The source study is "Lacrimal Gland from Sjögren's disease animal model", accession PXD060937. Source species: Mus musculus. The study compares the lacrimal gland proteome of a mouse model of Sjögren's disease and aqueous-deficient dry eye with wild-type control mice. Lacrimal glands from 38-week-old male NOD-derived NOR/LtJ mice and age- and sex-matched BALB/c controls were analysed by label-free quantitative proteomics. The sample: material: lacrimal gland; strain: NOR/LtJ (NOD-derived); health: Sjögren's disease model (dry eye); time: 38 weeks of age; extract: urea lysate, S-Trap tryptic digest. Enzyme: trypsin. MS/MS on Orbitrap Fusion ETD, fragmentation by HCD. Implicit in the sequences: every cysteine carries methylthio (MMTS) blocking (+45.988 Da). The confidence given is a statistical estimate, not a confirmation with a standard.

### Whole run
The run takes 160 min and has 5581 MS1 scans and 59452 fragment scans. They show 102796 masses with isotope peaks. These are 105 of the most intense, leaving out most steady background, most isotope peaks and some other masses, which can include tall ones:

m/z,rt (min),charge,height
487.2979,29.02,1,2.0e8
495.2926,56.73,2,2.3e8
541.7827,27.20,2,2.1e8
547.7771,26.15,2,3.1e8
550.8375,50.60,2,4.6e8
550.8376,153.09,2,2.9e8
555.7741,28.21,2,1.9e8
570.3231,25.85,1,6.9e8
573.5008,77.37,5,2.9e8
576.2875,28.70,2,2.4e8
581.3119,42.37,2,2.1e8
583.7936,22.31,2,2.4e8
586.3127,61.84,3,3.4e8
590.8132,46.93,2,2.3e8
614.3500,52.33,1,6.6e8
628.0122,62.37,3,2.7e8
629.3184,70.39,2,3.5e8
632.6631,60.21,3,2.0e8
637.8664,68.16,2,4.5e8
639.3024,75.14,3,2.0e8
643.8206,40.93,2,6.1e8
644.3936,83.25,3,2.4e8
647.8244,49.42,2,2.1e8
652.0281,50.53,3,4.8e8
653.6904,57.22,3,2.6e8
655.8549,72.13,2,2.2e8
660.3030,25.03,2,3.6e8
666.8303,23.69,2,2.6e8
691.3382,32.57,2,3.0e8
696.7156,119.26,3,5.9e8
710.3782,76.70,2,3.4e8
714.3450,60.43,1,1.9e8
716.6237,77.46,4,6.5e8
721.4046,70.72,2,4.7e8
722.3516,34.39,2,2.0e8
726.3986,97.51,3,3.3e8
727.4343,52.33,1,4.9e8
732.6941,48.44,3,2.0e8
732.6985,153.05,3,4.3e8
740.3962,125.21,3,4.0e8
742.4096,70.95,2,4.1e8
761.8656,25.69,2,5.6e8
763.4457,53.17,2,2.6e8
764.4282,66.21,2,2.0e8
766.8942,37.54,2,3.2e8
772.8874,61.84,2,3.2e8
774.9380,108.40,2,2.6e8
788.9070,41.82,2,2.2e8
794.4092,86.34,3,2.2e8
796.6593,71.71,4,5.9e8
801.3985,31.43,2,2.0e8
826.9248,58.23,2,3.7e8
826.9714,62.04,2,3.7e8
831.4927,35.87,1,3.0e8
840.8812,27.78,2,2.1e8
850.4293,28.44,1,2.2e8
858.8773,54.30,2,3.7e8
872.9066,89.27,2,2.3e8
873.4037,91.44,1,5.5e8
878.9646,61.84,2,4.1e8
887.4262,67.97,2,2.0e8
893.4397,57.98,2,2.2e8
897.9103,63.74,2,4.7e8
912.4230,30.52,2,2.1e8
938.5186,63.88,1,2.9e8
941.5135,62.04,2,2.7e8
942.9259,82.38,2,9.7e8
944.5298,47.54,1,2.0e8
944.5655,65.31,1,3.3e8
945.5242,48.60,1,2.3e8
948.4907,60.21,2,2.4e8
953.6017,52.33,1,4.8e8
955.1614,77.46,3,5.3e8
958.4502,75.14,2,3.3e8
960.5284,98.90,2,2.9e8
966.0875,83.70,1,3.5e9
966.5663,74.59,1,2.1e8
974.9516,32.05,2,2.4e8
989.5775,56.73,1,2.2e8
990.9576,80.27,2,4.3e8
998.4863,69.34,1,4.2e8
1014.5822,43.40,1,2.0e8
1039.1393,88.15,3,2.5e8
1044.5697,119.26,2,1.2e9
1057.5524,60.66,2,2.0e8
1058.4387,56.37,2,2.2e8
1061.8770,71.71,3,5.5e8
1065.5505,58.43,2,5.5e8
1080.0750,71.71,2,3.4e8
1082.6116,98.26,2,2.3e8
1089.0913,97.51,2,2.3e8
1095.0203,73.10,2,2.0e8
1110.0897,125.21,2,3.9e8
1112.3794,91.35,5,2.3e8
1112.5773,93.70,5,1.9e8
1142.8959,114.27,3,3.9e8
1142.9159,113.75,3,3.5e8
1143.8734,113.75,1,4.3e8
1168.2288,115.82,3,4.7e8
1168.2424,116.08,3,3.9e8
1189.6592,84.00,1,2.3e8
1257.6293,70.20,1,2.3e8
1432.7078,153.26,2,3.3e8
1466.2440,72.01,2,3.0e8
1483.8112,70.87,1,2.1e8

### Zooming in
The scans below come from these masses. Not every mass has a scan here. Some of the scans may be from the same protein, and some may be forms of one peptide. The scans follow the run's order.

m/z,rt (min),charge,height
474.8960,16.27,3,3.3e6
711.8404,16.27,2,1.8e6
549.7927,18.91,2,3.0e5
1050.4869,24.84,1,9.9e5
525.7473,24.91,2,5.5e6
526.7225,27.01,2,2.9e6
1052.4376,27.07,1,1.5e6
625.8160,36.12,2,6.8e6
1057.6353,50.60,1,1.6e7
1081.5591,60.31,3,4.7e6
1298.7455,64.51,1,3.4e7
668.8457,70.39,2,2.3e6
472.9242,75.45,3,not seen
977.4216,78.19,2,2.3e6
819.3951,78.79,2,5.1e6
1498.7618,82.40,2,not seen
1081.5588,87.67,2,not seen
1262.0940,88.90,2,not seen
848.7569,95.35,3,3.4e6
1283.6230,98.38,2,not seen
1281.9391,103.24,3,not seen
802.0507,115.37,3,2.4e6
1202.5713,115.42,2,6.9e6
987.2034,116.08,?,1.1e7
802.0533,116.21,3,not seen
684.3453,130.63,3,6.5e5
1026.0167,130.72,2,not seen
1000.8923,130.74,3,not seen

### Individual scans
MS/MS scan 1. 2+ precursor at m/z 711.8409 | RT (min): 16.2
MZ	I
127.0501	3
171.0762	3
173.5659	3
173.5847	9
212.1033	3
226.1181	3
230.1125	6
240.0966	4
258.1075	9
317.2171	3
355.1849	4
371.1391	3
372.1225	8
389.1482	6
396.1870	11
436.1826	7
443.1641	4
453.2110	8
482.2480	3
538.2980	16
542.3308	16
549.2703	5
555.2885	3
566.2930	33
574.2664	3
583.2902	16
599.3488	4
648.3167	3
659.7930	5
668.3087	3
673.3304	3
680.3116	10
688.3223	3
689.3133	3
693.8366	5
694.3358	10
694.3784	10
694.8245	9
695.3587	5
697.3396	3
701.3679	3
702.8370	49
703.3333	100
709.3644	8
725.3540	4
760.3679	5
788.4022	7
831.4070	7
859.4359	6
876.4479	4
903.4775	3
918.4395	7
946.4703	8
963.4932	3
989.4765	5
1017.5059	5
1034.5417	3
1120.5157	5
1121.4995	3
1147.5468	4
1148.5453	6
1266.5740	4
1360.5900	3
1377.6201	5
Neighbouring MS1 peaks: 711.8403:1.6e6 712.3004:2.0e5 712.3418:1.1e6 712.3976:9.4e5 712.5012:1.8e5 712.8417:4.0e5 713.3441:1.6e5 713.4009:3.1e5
Peptide call: QEMALTCEKPVK [fairly confident]
Protein: Multimerin-1 (Mmrn1, B2RPV6)
Labelled peaks:
| m/z | ion |
|---|---|
| 230.1125 | a2 |
| 240.0966 | b2-H2O |
| 258.1075 | b2 |
| 371.1391 | b3-H2O |
| 372.1225 | b3-NH3 |
| 389.1482 | b3 |
| 443.1641 | b4-NH3 |
| 482.2480 | y8++ |
| 583.2902 | y10++ |
| 702.8370 | prec-H2O++ |
| 703.3333 | prec-NH3++ |
| 946.4703 | y8-NH3 |
| 963.4932 | y8 |
| 1017.5059 | y9-NH3 |
| 1034.5417 | y9 |
| 1147.5468 | y10-H2O |
| 1148.5453 | y10-NH3 |

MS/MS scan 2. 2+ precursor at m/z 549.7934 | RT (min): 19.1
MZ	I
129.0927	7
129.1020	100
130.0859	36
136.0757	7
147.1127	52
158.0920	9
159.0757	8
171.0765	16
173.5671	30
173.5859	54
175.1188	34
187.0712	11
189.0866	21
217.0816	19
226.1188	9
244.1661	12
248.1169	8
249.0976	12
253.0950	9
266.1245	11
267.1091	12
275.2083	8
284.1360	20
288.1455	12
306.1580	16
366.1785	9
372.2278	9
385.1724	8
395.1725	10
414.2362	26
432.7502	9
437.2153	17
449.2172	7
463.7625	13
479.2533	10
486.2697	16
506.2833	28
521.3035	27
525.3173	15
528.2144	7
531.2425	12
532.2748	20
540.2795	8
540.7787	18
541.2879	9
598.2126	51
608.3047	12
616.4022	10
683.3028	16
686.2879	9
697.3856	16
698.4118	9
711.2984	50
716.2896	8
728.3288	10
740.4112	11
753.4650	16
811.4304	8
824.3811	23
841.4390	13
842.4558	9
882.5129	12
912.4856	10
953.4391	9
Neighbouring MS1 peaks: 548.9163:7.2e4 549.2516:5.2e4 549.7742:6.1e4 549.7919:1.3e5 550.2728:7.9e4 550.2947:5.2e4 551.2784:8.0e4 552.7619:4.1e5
Peptide call: SEEHDILKK [confident]
Protein: Hematopoietic lineage cell-specific protein (Hcls1, P49710)
Labelled peaks:
| m/z | ion |
|---|---|
| 129.1020 | y1-H2O |
| 130.0859 | y1-NH3 |
| 147.1127 | y1 |
| 189.0866 | a2 |
| 217.0816 | b2 |
| 275.2083 | y2 |
| 366.1785 | int HDI |
| 432.7502 | y7-H2O++ |
| 506.2833 | y8++ |
| 540.7787 | prec-H2O++ |
| 541.2879 | prec-NH3++ |
| 598.2126 | b5 |
| 616.4022 | y5 |
| 683.3028 | a6 |
| 711.2984 | b6 |
| 753.4650 | y6 |
| 824.3811 | b7 |
| 882.5129 | y7 |

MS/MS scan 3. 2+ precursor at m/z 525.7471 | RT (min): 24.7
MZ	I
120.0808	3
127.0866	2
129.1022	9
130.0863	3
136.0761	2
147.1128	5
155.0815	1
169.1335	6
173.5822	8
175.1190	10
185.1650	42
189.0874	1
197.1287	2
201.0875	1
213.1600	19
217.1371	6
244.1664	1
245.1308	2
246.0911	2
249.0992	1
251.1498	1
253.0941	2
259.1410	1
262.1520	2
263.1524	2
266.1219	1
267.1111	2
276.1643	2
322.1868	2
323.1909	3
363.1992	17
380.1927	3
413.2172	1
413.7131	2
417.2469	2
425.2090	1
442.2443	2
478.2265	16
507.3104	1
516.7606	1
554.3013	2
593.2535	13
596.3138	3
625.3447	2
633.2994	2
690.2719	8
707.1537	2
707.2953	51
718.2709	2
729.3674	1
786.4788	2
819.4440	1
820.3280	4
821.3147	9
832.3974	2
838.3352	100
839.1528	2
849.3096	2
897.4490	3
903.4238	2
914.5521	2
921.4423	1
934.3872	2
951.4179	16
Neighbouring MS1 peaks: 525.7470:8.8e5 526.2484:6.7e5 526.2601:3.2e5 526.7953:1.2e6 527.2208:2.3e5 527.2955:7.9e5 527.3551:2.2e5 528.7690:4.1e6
Peptide call: VLMNDDSTR [confident]
Protein: Palmitoyl protein thioesterase-like protein (9530002B09Rik, Q8R2F8)
Labelled peaks:
| m/z | ion |
|---|---|
| 175.1190 | y1 |
| 185.1650 | a2 |
| 189.0874 | int ST |
| 213.1600 | b2 |
| 217.1371 | int LM-CO |
| 245.1308 | int LM |
| 246.0911 | int MN |
| 259.1410 | y2-NH3 |
| 276.1643 | y2 |
| 363.1992 | y3 |
| 478.2265 | y4 |
| 593.2535 | y5 |
| 690.2719 | y6-NH3 |
| 707.2953 | y6 |
| 820.3280 | y7-H2O |
| 821.3147 | y7-NH3 |
| 838.3352 | y7 |
| 934.3872 | y8-NH3 |
| 951.4179 | y8 |

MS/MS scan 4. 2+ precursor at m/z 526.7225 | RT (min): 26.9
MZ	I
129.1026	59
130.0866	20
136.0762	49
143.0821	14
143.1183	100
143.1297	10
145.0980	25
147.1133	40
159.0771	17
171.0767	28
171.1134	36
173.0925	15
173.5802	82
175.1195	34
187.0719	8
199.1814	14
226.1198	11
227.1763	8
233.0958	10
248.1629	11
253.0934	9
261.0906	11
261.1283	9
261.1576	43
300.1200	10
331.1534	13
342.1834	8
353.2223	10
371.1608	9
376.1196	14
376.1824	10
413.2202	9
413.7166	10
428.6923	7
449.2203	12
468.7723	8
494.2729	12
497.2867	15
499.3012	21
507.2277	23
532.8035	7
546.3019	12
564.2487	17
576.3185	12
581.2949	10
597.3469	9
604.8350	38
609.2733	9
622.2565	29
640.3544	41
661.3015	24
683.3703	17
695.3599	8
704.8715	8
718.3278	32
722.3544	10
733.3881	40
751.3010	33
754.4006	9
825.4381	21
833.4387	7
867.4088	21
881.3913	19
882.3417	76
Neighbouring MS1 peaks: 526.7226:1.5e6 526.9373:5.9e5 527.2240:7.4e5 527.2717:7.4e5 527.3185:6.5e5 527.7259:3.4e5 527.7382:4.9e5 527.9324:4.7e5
Peptide call: AVMEDMDNK [confident]
Protein: Palmitoyl protein thioesterase-like protein (9530002B09Rik, Q8R2F8)
Labelled peaks:
| m/z | ion |
|---|---|
| 129.1026 | y1-H2O |
| 130.0866 | y1-NH3 |
| 143.1183 | a2 |
| 147.1133 | y1 |
| 171.1134 | b2 |
| 261.1576 | y2 |
| 376.1196 | int MED |
| 376.1824 | y3 |
| 507.2277 | y4 |
| 622.2565 | y5 |
| 751.3010 | y6 |
| 882.3417 | y7 |

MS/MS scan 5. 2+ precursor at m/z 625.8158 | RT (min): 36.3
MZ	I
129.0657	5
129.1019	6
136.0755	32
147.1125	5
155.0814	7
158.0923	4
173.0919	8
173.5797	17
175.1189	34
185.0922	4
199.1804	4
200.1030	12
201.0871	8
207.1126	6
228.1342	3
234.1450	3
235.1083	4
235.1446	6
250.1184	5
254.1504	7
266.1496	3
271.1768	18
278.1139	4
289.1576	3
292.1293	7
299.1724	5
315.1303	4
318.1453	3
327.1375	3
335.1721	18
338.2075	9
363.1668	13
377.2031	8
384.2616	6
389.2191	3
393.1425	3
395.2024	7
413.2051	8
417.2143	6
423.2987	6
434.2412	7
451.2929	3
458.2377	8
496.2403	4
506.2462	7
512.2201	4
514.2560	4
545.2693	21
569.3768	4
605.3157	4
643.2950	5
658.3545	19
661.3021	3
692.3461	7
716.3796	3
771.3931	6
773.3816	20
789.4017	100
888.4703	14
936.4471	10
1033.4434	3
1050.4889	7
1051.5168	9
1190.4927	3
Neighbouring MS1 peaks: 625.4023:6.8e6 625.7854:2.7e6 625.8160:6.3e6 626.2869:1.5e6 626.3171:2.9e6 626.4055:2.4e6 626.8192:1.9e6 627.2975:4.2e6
Peptide call: AGAYVPSVETEK [confident]
Protein: Palmitoyl protein thioesterase-like protein (9530002B09Rik, Q8R2F8)
Labelled peaks:
| m/z | ion |
|---|---|
| 129.0657 | b2 |
| 129.1019 | y1-H2O |
| 136.0755 | imm. Y |
| 147.1125 | y1 |
| 200.1030 | b3 |
| 292.1293 | int GAY |
| 335.1721 | a4 |
| 363.1668 | b4 |
| 377.2031 | y3 |
| 395.2024 | y7++ |
| 413.2051 | int PSVE |
| 506.2462 | y4 |
| 605.3157 | y5 |
| 643.2950 | int PSVETE |
| 692.3461 | y6 |
| 771.3931 | y7-H2O |
| 789.4017 | y7 |
| 888.4703 | y8 |

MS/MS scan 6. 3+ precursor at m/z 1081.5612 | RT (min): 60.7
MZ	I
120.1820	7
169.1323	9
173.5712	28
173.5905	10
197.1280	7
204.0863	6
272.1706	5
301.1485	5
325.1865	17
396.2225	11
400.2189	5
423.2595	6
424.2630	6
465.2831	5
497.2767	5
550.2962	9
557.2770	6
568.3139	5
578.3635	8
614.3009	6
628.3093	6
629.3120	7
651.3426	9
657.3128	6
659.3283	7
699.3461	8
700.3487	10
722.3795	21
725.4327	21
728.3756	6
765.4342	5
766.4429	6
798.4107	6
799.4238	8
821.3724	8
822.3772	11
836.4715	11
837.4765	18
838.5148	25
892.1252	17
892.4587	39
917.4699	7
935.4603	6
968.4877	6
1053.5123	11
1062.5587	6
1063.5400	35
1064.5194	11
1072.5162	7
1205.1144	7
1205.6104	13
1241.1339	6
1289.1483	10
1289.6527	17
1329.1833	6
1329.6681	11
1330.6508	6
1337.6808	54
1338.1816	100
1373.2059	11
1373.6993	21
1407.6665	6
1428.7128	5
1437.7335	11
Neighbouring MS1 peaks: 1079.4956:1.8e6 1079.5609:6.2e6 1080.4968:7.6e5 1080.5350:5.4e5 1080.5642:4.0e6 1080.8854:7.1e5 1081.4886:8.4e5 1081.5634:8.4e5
Peptide call: no confident match

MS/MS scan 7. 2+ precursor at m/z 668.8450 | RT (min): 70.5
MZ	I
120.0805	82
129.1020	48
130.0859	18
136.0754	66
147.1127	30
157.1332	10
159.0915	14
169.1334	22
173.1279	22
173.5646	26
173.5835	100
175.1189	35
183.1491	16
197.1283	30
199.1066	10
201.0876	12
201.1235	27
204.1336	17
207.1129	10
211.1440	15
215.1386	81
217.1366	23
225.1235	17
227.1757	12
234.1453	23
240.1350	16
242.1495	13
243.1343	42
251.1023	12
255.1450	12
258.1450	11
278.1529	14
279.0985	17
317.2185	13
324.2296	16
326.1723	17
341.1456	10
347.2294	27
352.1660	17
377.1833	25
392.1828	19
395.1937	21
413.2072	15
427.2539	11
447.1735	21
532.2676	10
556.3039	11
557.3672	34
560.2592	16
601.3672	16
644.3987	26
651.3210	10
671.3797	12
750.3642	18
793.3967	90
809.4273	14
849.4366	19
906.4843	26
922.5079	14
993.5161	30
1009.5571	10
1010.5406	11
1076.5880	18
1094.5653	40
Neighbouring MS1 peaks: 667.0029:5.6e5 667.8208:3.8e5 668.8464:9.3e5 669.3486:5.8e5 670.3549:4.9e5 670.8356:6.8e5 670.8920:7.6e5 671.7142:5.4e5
Peptide call: ELTSICSPIISK [confident]
Protein: Heat shock 70 kDa protein 4 (Hspa4, Q61316)
Labelled peaks:
| m/z | ion |
|---|---|
| 129.1020 | y1-H2O |
| 130.0859 | y1-NH3 |
| 147.1127 | y1 |
| 215.1386 | a2 |
| 225.1235 | b2-H2O |
| 234.1453 | y2 |
| 243.1343 | b2 |
| 324.2296 | int PII |
| 326.1723 | b3-H2O |
| 347.2294 | y3 |
| 413.2072 | b4-H2O |
| 447.1735 | int ICSP |
| 557.3672 | y5 |
| 644.3987 | y6 |
| 793.3967 | y7 |
| 906.4843 | y8 |
| 993.5161 | y9 |
| 1094.5653 | y10 |

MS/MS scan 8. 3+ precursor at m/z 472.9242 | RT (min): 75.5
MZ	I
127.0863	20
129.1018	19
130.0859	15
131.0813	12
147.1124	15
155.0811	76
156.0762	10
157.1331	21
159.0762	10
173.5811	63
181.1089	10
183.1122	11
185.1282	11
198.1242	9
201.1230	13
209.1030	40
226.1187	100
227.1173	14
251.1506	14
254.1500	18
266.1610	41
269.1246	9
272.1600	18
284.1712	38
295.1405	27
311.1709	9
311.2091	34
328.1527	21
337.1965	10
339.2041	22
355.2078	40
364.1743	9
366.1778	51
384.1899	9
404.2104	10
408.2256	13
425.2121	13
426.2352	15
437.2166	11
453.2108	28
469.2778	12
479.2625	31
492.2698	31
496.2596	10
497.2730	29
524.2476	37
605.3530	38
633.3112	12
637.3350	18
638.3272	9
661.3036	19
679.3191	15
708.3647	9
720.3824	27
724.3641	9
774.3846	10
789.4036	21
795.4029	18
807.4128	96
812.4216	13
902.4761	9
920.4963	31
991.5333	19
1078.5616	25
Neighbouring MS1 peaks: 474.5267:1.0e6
Peptide call: (-17.03)-QKVSFSFSFTKK [tentative] or HPTDIRPPEQVK [doubtful]
Different peptides fit this precursor.
Protein: Histone-lysine N-methyltransferase SETD2 (Setd2, E9Q5F9), if the peptide is right
Labelled peaks under the best match:
| m/z | ion |
|---|---|
| 129.1018 | y1-H2O |
| 130.0859 | y1-NH3 |
| 147.1124 | y1 |
| 311.2091 | a3 |
| 339.2041 | b3 |
| 404.2104 | b7++ |
| 408.2256 | b4-H2O |
| 426.2352 | b4 |
| 496.2596 | y8++ |
| 789.4036 | b7-H2O |
| 807.4128 | b7 |
| 991.5333 | y8 |
| 1078.5616 | y9 |

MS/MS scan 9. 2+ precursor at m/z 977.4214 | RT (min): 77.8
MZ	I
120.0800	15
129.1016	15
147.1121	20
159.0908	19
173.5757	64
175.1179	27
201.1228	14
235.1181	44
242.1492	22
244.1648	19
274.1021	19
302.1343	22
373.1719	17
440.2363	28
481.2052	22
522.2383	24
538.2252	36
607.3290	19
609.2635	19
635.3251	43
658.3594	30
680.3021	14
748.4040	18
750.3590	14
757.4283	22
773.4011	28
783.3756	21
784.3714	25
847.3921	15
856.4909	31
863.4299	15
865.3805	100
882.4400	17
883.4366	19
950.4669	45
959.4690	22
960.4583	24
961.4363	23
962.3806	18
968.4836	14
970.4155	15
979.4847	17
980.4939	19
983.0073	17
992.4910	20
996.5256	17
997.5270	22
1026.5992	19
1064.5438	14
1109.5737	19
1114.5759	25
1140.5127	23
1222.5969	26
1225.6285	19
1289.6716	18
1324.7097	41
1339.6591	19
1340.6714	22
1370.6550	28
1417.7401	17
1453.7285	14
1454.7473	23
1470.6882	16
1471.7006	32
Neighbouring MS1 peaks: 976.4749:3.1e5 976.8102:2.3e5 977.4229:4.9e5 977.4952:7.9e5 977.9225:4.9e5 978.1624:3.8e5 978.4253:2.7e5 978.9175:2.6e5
Peptide call: WNSPAEEGLSDCEVFPK [fairly confident]
Protein: Heat shock 70 kDa protein 4 (Hspa4, Q61316)
Labelled peaks:
| m/z | ion |
|---|---|
| 120.0800 | imm. F |
| 129.1016 | y1-H2O |
| 147.1121 | y1 |
| 159.0908 | imm. W |
| 244.1648 | y2 |
| 970.4155 | y8 |
| 1140.5127 | y10 |
Probably mixed in: VSDAISTQYPVVDHEFDAVVVGAGGAGLR/3 at m/z 977.16, with y1 175.1179, b3 302.1343, b4 373.1719, y8 658.3594, y9 757.4283, y12 1026.5992, y15 1417.7401

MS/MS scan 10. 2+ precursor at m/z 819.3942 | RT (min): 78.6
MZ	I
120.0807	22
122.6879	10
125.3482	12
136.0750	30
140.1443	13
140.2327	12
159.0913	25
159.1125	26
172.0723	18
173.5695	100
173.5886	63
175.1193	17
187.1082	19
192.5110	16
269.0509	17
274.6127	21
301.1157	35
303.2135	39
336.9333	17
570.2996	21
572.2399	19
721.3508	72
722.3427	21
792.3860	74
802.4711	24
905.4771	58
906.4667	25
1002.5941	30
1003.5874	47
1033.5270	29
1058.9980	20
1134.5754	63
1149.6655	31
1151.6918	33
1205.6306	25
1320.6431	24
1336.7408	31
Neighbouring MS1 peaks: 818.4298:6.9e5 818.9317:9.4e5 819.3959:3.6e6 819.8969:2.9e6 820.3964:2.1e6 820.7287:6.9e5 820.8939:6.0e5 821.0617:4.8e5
Peptide call: SVMDATQIAGLNCLR [confident]
Protein: Heat shock 70 kDa protein 4 (Hspa4, Q61316)
Labelled peaks:
| m/z | ion |
|---|---|
| 159.1125 | a2 |
| 175.1193 | y1 |
| 187.1082 | b2 |
| 721.3508 | y6 |
| 792.3860 | y7 |
| 905.4771 | y8 |
| 1033.5270 | y9 |
| 1134.5754 | y10 |
| 1320.6431 | y12 |

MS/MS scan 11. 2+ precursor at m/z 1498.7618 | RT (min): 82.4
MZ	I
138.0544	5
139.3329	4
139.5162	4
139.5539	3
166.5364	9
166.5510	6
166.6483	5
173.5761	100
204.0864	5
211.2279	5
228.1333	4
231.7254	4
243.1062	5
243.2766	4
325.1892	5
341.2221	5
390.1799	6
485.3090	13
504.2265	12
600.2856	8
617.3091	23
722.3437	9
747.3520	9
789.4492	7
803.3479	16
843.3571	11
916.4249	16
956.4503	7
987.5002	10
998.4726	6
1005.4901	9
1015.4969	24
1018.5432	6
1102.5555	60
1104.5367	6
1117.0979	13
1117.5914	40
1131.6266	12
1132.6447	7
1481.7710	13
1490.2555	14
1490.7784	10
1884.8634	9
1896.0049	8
Peptide call: NFQNIFPPSATLHLSNIPPSVTMDDLK [fairly confident]
Protein: Polypyrimidine tract-binding protein 3 (Ptbp3, Q8BHD7)
Labelled peaks:
| m/z | ion |
|---|---|
| 325.1892 | int NIP |
| 390.1799 | b3 |
| 504.2265 | b4 |
| 600.2856 | b5-NH3 |
| 617.3091 | b5 |
| 722.3437 | y6 |
| 747.3520 | b6-NH3 |
| 987.5002 | y9-H2O |
| 1005.4901 | y9 |
| 1102.5555 | y10 |
| 1117.0979 | y21++ |
| 1490.2555 | prec-NH3++ |

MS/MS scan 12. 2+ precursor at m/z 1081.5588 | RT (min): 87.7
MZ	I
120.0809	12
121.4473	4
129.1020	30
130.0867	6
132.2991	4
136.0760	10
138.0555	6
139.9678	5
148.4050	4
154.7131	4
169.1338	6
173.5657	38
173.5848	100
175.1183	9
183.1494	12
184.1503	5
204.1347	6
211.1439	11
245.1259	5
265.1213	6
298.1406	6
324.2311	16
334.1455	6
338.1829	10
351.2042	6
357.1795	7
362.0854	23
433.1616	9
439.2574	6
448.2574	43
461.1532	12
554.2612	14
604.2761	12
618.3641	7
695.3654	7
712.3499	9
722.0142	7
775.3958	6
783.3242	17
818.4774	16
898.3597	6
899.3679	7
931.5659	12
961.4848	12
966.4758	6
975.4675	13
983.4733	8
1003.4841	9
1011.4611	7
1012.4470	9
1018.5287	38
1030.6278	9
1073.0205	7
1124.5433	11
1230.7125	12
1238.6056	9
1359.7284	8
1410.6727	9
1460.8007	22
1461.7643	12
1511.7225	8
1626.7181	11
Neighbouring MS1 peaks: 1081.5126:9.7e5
Peptide call: KIPCDVTEAEVISLGLPFGK [fairly confident]
Protein: Polypyrimidine tract-binding protein 3 (Ptbp3, Q8BHD7)
Labelled peaks:
| m/z | ion |
|---|---|
| 120.0809 | imm. F |
| 129.1020 | y1-H2O |
| 130.0867 | y1-NH3 |
| 204.1347 | y2 |
| 351.2042 | y3 |
| 362.0854 | int PCD |
| 448.2574 | y4 |
| 461.1532 | int PCDV |
| 618.3641 | y6 |
| 818.4774 | y8 |
| 931.5659 | y9 |
| 1030.6278 | y10 |
| 1230.7125 | y12 |
| 1460.8007 | y14 |

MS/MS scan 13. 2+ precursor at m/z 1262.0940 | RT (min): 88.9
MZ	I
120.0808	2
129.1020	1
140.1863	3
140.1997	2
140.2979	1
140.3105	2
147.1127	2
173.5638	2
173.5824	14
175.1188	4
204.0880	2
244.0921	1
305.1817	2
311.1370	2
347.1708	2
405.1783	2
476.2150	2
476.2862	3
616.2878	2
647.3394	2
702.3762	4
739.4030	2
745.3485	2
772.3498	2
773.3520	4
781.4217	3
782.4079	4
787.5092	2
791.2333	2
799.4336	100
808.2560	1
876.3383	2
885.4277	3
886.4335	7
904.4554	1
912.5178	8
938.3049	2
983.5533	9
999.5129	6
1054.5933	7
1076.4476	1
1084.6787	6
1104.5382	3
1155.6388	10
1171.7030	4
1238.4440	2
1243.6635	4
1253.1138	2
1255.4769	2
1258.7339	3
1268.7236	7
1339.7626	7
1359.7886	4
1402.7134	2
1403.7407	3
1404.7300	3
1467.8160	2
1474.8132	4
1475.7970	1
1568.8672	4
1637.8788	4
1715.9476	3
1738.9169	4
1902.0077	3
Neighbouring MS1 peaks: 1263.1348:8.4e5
Peptide call: VNCSDNEFTQALTAAIPPESLTR [confident]
Protein: MICOS complex subunit Mic60 (Immt, Q8CAQ8)
Labelled peaks:
| m/z | ion |
|---|---|
| 120.0808 | imm. F |
| 175.1188 | y1 |
| 244.0921 | int NE |
| 476.2862 | y4 |
| 702.3762 | y6 |
| 781.4217 | y7-H2O |
| 782.4079 | y7-NH3 |
| 791.2333 | b7-NH3 |
| 799.4336 | y7 |
| 808.2560 | b7 |
| 912.5178 | y8 |
| 938.3049 | b8-NH3 |
| 983.5533 | y9 |
| 1054.5933 | y10 |
| 1155.6388 | y11 |
| 1238.4440 | b11-NH3 |
| 1255.4769 | b11 |
| 1268.7236 | y12 |
| 1339.7626 | y13 |
| 1467.8160 | y14 |
| 1568.8672 | y15 |
| 1715.9476 | y16 |

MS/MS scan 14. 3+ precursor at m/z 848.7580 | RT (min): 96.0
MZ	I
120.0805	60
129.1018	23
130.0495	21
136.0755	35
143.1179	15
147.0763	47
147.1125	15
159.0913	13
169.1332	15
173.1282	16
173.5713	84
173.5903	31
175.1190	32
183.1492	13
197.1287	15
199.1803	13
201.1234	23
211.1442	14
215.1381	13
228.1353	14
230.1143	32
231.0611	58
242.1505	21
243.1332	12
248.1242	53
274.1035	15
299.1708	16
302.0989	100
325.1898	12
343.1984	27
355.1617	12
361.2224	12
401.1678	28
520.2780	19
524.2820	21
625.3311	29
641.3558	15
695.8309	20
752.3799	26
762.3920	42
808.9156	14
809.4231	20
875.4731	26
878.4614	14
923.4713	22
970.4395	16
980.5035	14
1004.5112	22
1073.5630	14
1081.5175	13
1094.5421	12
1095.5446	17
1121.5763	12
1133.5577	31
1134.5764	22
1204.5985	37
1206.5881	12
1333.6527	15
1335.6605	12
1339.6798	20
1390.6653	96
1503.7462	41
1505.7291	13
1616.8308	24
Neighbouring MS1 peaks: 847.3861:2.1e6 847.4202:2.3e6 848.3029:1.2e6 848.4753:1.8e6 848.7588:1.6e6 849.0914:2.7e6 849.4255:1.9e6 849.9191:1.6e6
Peptide call: DDAVANLTQLIGEAEELHTYSVR [confident]
Protein: AP-1 complex subunit gamma-like 2 (Ap1g2, O88512)
Labelled peaks:
| m/z | ion |
|---|---|
| 136.0755 | imm. Y |
| 175.1190 | y1 |
| 197.1287 | int LT-H2O |
| 215.1381 | int LT |
| 228.1353 | int NL |
| 230.1143 | int TQ |
| 231.0611 | b2 |
| 242.1505 | int QL |
| 243.1332 | int EL |
| 274.1035 | a3 |
| 299.1708 | int ANL |
| 302.0989 | b3 |
| 325.1898 | int LTQ-H2O |
| 343.1984 | int LTQ |
| 361.2224 | y3 |
| 401.1678 | b4 |
| 524.2820 | y4 |
| 625.3311 | y5 |
| 695.8309 | y12++ |
| 752.3799 | y13++ |
| 762.3920 | y6 |
| 808.9156 | y14++ |
| 809.4231 | y14++ 13C |
| 875.4731 | y7 |
| 923.4713 | y16++ |
| 1004.5112 | y8 |
| 1133.5577 | y9 |
| 1204.5985 | y10 |
| 1333.6527 | y11 |
| 1390.6653 | y12 |
| 1503.7462 | y13 |
| 1616.8308 | y14 |

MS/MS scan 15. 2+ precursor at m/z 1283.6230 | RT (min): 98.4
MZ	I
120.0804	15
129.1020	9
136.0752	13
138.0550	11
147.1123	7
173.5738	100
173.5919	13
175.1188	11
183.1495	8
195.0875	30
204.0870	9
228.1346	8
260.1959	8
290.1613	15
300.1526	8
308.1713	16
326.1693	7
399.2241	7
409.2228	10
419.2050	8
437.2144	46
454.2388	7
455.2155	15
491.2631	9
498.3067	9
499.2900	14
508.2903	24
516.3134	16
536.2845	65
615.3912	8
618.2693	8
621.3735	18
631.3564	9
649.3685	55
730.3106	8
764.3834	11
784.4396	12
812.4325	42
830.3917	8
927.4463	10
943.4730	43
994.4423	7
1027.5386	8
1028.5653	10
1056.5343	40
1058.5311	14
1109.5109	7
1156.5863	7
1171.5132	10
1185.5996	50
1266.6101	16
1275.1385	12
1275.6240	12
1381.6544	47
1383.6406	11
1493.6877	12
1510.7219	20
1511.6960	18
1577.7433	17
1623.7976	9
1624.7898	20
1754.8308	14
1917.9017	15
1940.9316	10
Peptide call: HGLEVIYMIEPIDEYCVQQLK [confident]
Protein: Heat shock protein HSP 90-alpha (Hsp90aa1, P07901)
Labelled peaks:
| m/z | ion |
|---|---|
| 129.1020 | y1-H2O |
| 136.0752 | imm. Y |
| 147.1123 | y1 |
| 195.0875 | b2 |
| 228.1346 | int VQ |
| 260.1959 | y2 |
| 290.1613 | b3-H2O |
| 308.1713 | b3 |
| 326.1693 | int PID |
| 399.2241 | int GLEV |
| 409.2228 | a4 |
| 419.2050 | b4-H2O |
| 437.2144 | b4 |
| 455.2155 | int EPID |
| 498.3067 | y4-H2O |
| 499.2900 | y4-NH3 |
| 508.2903 | a5 |
| 516.3134 | y4 |
| 536.2845 | b5 |
| 615.3912 | y5 |
| 621.3735 | a6 |
| 631.3564 | b6-H2O |
| 649.3685 | b6 |
| 764.3834 | y6 |
| 784.4396 | a7 |
| 812.4325 | b7 |
| 927.4463 | y7 |
| 943.4730 | b8 |
| 1171.5132 | y9 |
| 1185.5996 | b10 |
| 1266.6101 | y10-H2O |
| 1381.6544 | y11 |
| 1493.6877 | y12-NH3 |
| 1623.7976 | y13 |
| 1754.8308 | y14 |
| 1917.9017 | y15 |

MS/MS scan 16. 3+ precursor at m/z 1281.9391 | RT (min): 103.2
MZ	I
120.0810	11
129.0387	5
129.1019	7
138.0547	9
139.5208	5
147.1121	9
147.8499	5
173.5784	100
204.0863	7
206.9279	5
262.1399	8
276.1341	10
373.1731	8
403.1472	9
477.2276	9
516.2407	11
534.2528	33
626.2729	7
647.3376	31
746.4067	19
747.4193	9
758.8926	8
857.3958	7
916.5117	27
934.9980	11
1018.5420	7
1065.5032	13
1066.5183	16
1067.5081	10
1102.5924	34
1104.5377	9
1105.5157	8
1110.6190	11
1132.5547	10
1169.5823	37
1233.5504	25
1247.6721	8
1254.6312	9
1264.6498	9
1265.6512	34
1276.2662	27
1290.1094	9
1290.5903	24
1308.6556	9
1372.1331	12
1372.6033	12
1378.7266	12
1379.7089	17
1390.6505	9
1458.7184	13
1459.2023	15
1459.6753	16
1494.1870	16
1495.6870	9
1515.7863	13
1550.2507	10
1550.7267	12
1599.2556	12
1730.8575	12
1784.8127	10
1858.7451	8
Peptide call: ASEDLQNVAHNSLMAMAEETGEHLYWGLVLGSQDK [fairly confident]
Protein: a variant or close relative of Complement C4-B (C4b, P01029)
Labelled peaks:
| m/z | ion |
|---|---|
| 129.1019 | y1-H2O |
| 147.1121 | y1 |
| 262.1399 | y2 |
| 373.1731 | y3-NH3 |
| 403.1472 | b4 |
| 477.2276 | y4 |
| 516.2407 | y5-H2O |
| 534.2528 | y5 |
| 626.2729 | b6-H2O |
| 647.3376 | y6 |
| 746.4067 | y7 |
| 857.3958 | b8 |
| 916.5117 | y9 |
| 1065.5032 | b10 |
| 1066.5183 | y19++ |
| 1102.5924 | y10 |
| 1233.5504 | b23++ |
| 1265.6512 | y11 |
| 1276.2662 | prec-NH3+++ |
| 1378.7266 | y12 |
| 1494.1870 | y27++ |
| 1515.7863 | y13 |
| 1599.2556 | b29++ |

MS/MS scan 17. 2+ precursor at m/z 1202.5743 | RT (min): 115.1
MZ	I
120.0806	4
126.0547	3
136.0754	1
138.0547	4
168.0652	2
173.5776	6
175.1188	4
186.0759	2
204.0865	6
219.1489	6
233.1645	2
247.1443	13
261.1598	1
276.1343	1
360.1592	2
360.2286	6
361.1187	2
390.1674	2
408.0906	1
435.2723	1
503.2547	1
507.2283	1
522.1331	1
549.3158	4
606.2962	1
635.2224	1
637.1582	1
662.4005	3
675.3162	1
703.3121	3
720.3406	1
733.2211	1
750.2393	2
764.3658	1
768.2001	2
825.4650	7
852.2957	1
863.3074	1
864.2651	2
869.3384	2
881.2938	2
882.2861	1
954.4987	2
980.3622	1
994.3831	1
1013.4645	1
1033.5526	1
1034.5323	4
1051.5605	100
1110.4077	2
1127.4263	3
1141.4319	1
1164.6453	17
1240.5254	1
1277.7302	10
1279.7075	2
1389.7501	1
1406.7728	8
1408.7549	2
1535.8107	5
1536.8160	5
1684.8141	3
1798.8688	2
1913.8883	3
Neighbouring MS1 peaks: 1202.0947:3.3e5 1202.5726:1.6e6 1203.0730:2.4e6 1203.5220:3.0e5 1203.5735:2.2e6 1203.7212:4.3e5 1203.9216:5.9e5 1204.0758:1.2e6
Peptide call: VFIMDNCEELIPEYLNFIR [confident]
Protein: Heat shock protein HSP 90-alpha (Hsp90aa1, P07901)
Labelled peaks:
| m/z | ion |
|---|---|
| 120.0806 | imm. F |
| 136.0754 | imm. Y |
| 175.1188 | y1 |
| 219.1489 | a2 |
| 233.1645 | int FI-CO |
| 247.1443 | b2 |
| 261.1598 | int FI |
| 360.1592 | int IMD |
| 360.2286 | b3 |
| 361.1187 | int MDN |
| 390.1674 | int PEY |
| 408.0906 | int CEE |
| 435.2723 | y3 |
| 503.2547 | int IPEY |
| 507.2283 | int FIMD |
| 522.1331 | int NCEE |
| 549.3158 | y4 |
| 606.2962 | b5 |
| 662.4005 | y5 |
| 703.3121 | b6-NH3 |
| 720.3406 | b6 |
| 764.3658 | int PEYLNF |
| 825.4650 | y6 |
| 869.3384 | b7 |
| 954.4987 | y7 |
| 980.3622 | b8-H2O |
| 1033.5526 | y8-H2O |
| 1034.5323 | y8-NH3 |
| 1051.5605 | y8 |
| 1110.4077 | b9-NH3 |
| 1127.4263 | b9 |
| 1164.6453 | y9 |
| 1277.7302 | y10 |
| 1389.7501 | y11-NH3 |
| 1406.7728 | y11 |
| 1535.8107 | y12 |
| 1536.8160 | y12 13C |
| 1684.8141 | y13 |
| 1798.8688 | y14 |
| 1913.8883 | y15 |

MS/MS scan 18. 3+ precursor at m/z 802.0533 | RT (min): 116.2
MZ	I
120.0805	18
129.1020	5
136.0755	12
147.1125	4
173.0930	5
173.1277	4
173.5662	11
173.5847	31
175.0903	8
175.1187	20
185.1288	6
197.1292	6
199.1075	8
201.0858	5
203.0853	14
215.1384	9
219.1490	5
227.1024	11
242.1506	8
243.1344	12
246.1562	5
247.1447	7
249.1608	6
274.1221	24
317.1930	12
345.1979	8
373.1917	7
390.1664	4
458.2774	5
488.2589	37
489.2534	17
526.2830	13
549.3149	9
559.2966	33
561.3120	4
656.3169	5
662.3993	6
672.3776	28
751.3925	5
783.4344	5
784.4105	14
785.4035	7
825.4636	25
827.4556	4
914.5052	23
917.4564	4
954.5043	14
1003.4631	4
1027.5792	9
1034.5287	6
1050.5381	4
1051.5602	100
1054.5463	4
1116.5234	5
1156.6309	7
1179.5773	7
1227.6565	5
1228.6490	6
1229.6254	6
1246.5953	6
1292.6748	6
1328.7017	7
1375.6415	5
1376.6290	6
Same neutral mass as scan 17, in a different charge state. The peaks in common include that scan's b2, y1, y4, y5, y6, y7 and y8.
Peptide call: VFIMDNCEELIPEYLNFIR [fairly confident]
Protein: Heat shock protein HSP 90-alpha (Hsp90aa1, P07901)
Labelled peaks:
| m/z | ion |
|---|---|
| 120.0805 | imm. F |
| 136.0755 | imm. Y |
| 175.1187 | y1 |
| 219.1490 | a2 |
| 247.1447 | b2 |
| 390.1664 | int PEY |
| 526.2830 | y8++ |
| 549.3149 | y4 |
| 662.3993 | y5 |
| 825.4636 | y6 |
| 954.5043 | y7 |
| 1034.5287 | y8-NH3 |
| 1051.5602 | y8 |

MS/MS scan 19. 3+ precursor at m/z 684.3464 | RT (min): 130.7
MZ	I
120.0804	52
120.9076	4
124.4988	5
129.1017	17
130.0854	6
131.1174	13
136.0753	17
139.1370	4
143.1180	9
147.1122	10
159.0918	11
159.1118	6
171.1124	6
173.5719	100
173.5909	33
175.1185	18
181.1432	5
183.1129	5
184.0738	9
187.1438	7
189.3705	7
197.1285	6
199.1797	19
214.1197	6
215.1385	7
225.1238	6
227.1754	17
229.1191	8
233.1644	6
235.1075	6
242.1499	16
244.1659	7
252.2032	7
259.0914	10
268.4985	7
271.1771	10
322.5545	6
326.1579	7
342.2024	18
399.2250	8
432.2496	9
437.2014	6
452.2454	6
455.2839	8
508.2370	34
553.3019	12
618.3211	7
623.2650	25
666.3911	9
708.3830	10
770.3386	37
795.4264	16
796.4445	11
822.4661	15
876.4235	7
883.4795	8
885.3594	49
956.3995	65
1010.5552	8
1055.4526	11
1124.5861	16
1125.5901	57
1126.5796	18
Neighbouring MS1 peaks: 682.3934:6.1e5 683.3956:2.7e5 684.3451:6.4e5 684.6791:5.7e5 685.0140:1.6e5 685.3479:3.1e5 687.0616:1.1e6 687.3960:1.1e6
Peptide call: ILLDLVEEAVADFDACIR [confident]
Protein: Mitochondrial import receptor subunit TOM70 (Tomm70, Q9CZW5)
Labelled peaks:
| m/z | ion |
|---|---|
| 120.0804 | imm. F |
| 175.1185 | y1 |
| 199.1797 | a2 |
| 227.1754 | b2 |
| 242.1499 | int AVA |
| 271.1771 | y2-NH3 |
| 342.2024 | int LLD |
| 437.2014 | y3 |
| 455.2839 | b4 |
| 508.2370 | y4 |
| 623.2650 | y5 |
| 770.3386 | y6 |
| 885.3594 | y7 |
| 956.3995 | y8 |
| 1055.4526 | y9 |

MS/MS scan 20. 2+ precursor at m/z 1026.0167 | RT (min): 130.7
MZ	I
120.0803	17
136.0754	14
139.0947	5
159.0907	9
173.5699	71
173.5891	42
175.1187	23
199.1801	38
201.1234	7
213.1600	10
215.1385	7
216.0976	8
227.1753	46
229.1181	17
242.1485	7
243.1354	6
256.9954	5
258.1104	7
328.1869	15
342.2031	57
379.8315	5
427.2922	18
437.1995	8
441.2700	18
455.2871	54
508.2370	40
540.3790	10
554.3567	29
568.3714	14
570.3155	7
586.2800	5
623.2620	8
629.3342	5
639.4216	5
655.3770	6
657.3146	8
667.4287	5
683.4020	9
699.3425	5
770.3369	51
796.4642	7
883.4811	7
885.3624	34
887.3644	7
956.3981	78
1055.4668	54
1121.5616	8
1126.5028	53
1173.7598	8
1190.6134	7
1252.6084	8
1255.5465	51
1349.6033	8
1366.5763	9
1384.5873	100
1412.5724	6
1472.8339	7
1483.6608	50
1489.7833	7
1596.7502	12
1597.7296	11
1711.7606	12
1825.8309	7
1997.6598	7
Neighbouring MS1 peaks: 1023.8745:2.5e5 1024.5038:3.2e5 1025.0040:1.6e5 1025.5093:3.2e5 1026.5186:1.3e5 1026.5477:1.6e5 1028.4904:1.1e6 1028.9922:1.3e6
The same neutral mass as scan 19, in a different charge state and at about the same time. The peaks in common include scan 19's y1, y3, y4, y5, y6, y7, y8 and y9.
Peptide call: ILLDLVEEAVADFDACIR [confident]
Protein: Mitochondrial import receptor subunit TOM70 (Tomm70, Q9CZW5)
Labelled peaks:
| m/z | ion |
|---|---|
| 120.0803 | imm. F |
| 175.1187 | y1 |
| 199.1801 | a2 |
| 201.1234 | int LD-CO |
| 213.1600 | int LV |
| 227.1753 | b2 |
| 229.1181 | int LD |
| 242.1485 | int AVA |
| 328.1869 | int DLV |
| 342.2031 | int LLD |
| 427.2922 | a4 |
| 437.1995 | y3 |
| 441.2700 | int LDLV |
| 455.2871 | b4 |
| 508.2370 | y4 |
| 540.3790 | a5 |
| 568.3714 | b5 |
| 623.2620 | y5 |
| 770.3369 | y6 |
| 885.3624 | y7 |
| 956.3981 | y8 |
| 1055.4668 | y9 |
| 1126.5028 | y10 |
| 1255.5465 | y11 |
| 1366.5763 | y12-H2O |
| 1384.5873 | y12 |
| 1483.6608 | y13 |
| 1596.7502 | y14 |
| 1711.7606 | y15 |

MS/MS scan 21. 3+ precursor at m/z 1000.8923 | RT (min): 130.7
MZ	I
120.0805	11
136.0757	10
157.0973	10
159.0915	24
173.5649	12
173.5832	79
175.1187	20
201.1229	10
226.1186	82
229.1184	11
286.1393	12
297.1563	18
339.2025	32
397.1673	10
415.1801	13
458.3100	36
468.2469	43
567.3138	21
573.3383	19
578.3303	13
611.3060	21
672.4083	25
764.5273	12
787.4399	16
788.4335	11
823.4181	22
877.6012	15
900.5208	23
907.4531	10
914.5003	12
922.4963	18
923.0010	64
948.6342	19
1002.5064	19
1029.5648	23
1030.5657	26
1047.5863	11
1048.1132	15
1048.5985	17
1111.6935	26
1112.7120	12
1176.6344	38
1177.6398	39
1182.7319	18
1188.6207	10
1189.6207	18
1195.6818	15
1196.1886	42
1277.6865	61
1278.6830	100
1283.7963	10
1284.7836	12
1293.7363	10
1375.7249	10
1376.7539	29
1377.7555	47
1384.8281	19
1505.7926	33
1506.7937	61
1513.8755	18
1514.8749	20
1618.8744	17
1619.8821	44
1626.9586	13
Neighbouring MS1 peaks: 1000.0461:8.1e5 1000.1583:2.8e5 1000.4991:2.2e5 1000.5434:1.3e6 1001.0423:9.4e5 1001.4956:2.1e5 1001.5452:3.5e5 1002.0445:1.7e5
Peptide call: SPTEPVPQAPALWIETTAYALLHLLLR [confident]
Protein: Complement C4-B (C4b, P01029) (or a close relative)
Labelled peaks:
| m/z | ion |
|---|---|
| 136.0757 | imm. Y |
| 157.0973 | a2 |
| 159.0915 | imm. W |
| 175.1187 | y1 |
| 286.1393 | b3 |
| 397.1673 | b4-H2O |
| 415.1801 | b4 |
| 611.3060 | b6 |
| 877.6012 | y7 |
| 907.4531 | b9 |
| 948.6342 | y8 |
| 1111.6935 | y9 |
| 1182.7319 | y10 |
| 1188.6207 | b12 |
| 1195.6818 | y21++ |
| 1196.1886 | y21++ 13C |
| 1283.7963 | y11 |
| 1293.7363 | y23++ |
| 1384.8281 | y12 |
| 1513.8755 | y13 |
| 1514.8749 | y13 13C |
| 1626.9586 | y14 |

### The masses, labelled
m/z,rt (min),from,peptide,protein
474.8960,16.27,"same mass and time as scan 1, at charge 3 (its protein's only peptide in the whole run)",QEMALTCEKPVK,Mmrn1 (rests on one peptide)
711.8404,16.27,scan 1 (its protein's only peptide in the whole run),QEMALTCEKPVK,Mmrn1 (rests on one peptide)
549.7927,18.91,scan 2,SEEHDILKK,Hcls1
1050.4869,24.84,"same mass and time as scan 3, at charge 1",VLMNDDSTR,Palmitoyl protein thioesterase-like protein (Q8R2F8)
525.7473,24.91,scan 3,VLMNDDSTR,Palmitoyl protein thioesterase-like protein (Q8R2F8)
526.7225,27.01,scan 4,AVMEDMDNK,Palmitoyl protein thioesterase-like protein (Q8R2F8)
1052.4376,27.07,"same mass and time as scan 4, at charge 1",AVMEDMDNK,Palmitoyl protein thioesterase-like protein (Q8R2F8)
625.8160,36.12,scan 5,AGAYVPSVETEK,Palmitoyl protein thioesterase-like protein (Q8R2F8)
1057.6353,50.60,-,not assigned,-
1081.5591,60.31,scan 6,not assigned,-
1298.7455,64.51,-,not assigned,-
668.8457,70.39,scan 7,ELTSICSPIISK,Hspa4
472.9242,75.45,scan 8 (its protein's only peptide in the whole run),(-17.03)-QKVSFSFSFTKK (only a guess),"Setd2, if the peptide is right (rests on one peptide)"
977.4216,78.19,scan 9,WNSPAEEGLSDCEVFPK,Hspa4
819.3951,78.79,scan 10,SVMDATQIAGLNCLR,Hspa4
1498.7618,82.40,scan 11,NFQNIFPPSATLHLSNIPPSVTMDDLK,Ptbp3
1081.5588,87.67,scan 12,KIPCDVTEAEVISLGLPFGK,Ptbp3
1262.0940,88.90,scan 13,VNCSDNEFTQALTAAIPPESLTR,Immt
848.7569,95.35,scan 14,DDAVANLTQLIGEAEELHTYSVR,Ap1g2
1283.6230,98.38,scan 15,HGLEVIYMIEPIDEYCVQQLK,Hsp90aa1
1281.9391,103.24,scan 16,ASEDLQNVAHNSLMAMAEETGEHLYWGLVLGSQDK,a variant or close relative of C4b
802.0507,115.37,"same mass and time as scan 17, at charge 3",VFIMDNCEELIPEYLNFIR,Hsp90aa1
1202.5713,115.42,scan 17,VFIMDNCEELIPEYLNFIR,Hsp90aa1
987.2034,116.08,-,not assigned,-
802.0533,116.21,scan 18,VFIMDNCEELIPEYLNFIR,Hsp90aa1
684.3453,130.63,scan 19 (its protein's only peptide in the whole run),ILLDLVEEAVADFDACIR,Tomm70 (rests on one peptide)
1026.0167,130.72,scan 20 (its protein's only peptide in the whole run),ILLDLVEEAVADFDACIR,Tomm70 (rests on one peptide)
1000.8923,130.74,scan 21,SPTEPVPQAPALWIETTAYALLHLLLR,C4b (or a close relative)

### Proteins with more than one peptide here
- Scans 3, 4 and 5: 3 peptides of Palmitoyl protein thioesterase-like protein (9530002B09Rik, Q8R2F8). These scans cover residues 62-82 and 118-126 of its 135 residues.
- Scans 7, 9 and 10: 3 peptides of Heat shock 70 kDa protein 4 (Hspa4, Q61316). These scans cover residues 155-169, 406-422 and 775-786 of its 841 residues.
- Scans 11 and 12: 2 peptides of Polypyrimidine tract-binding protein 3 (Ptbp3, Q8BHD7). These scans cover residues 36-55 and 437-463 of its 523 residues.
- Scans 15, 17 and 18: 2 peptides of Heat shock protein HSP 90-alpha (Hsp90aa1, P07901). These scans cover residues 369-387 and 515-535 of its 733 residues.
- Scans 16 and 21: 2 peptides of Complement C4-B (C4b, P01029) or of its close relatives.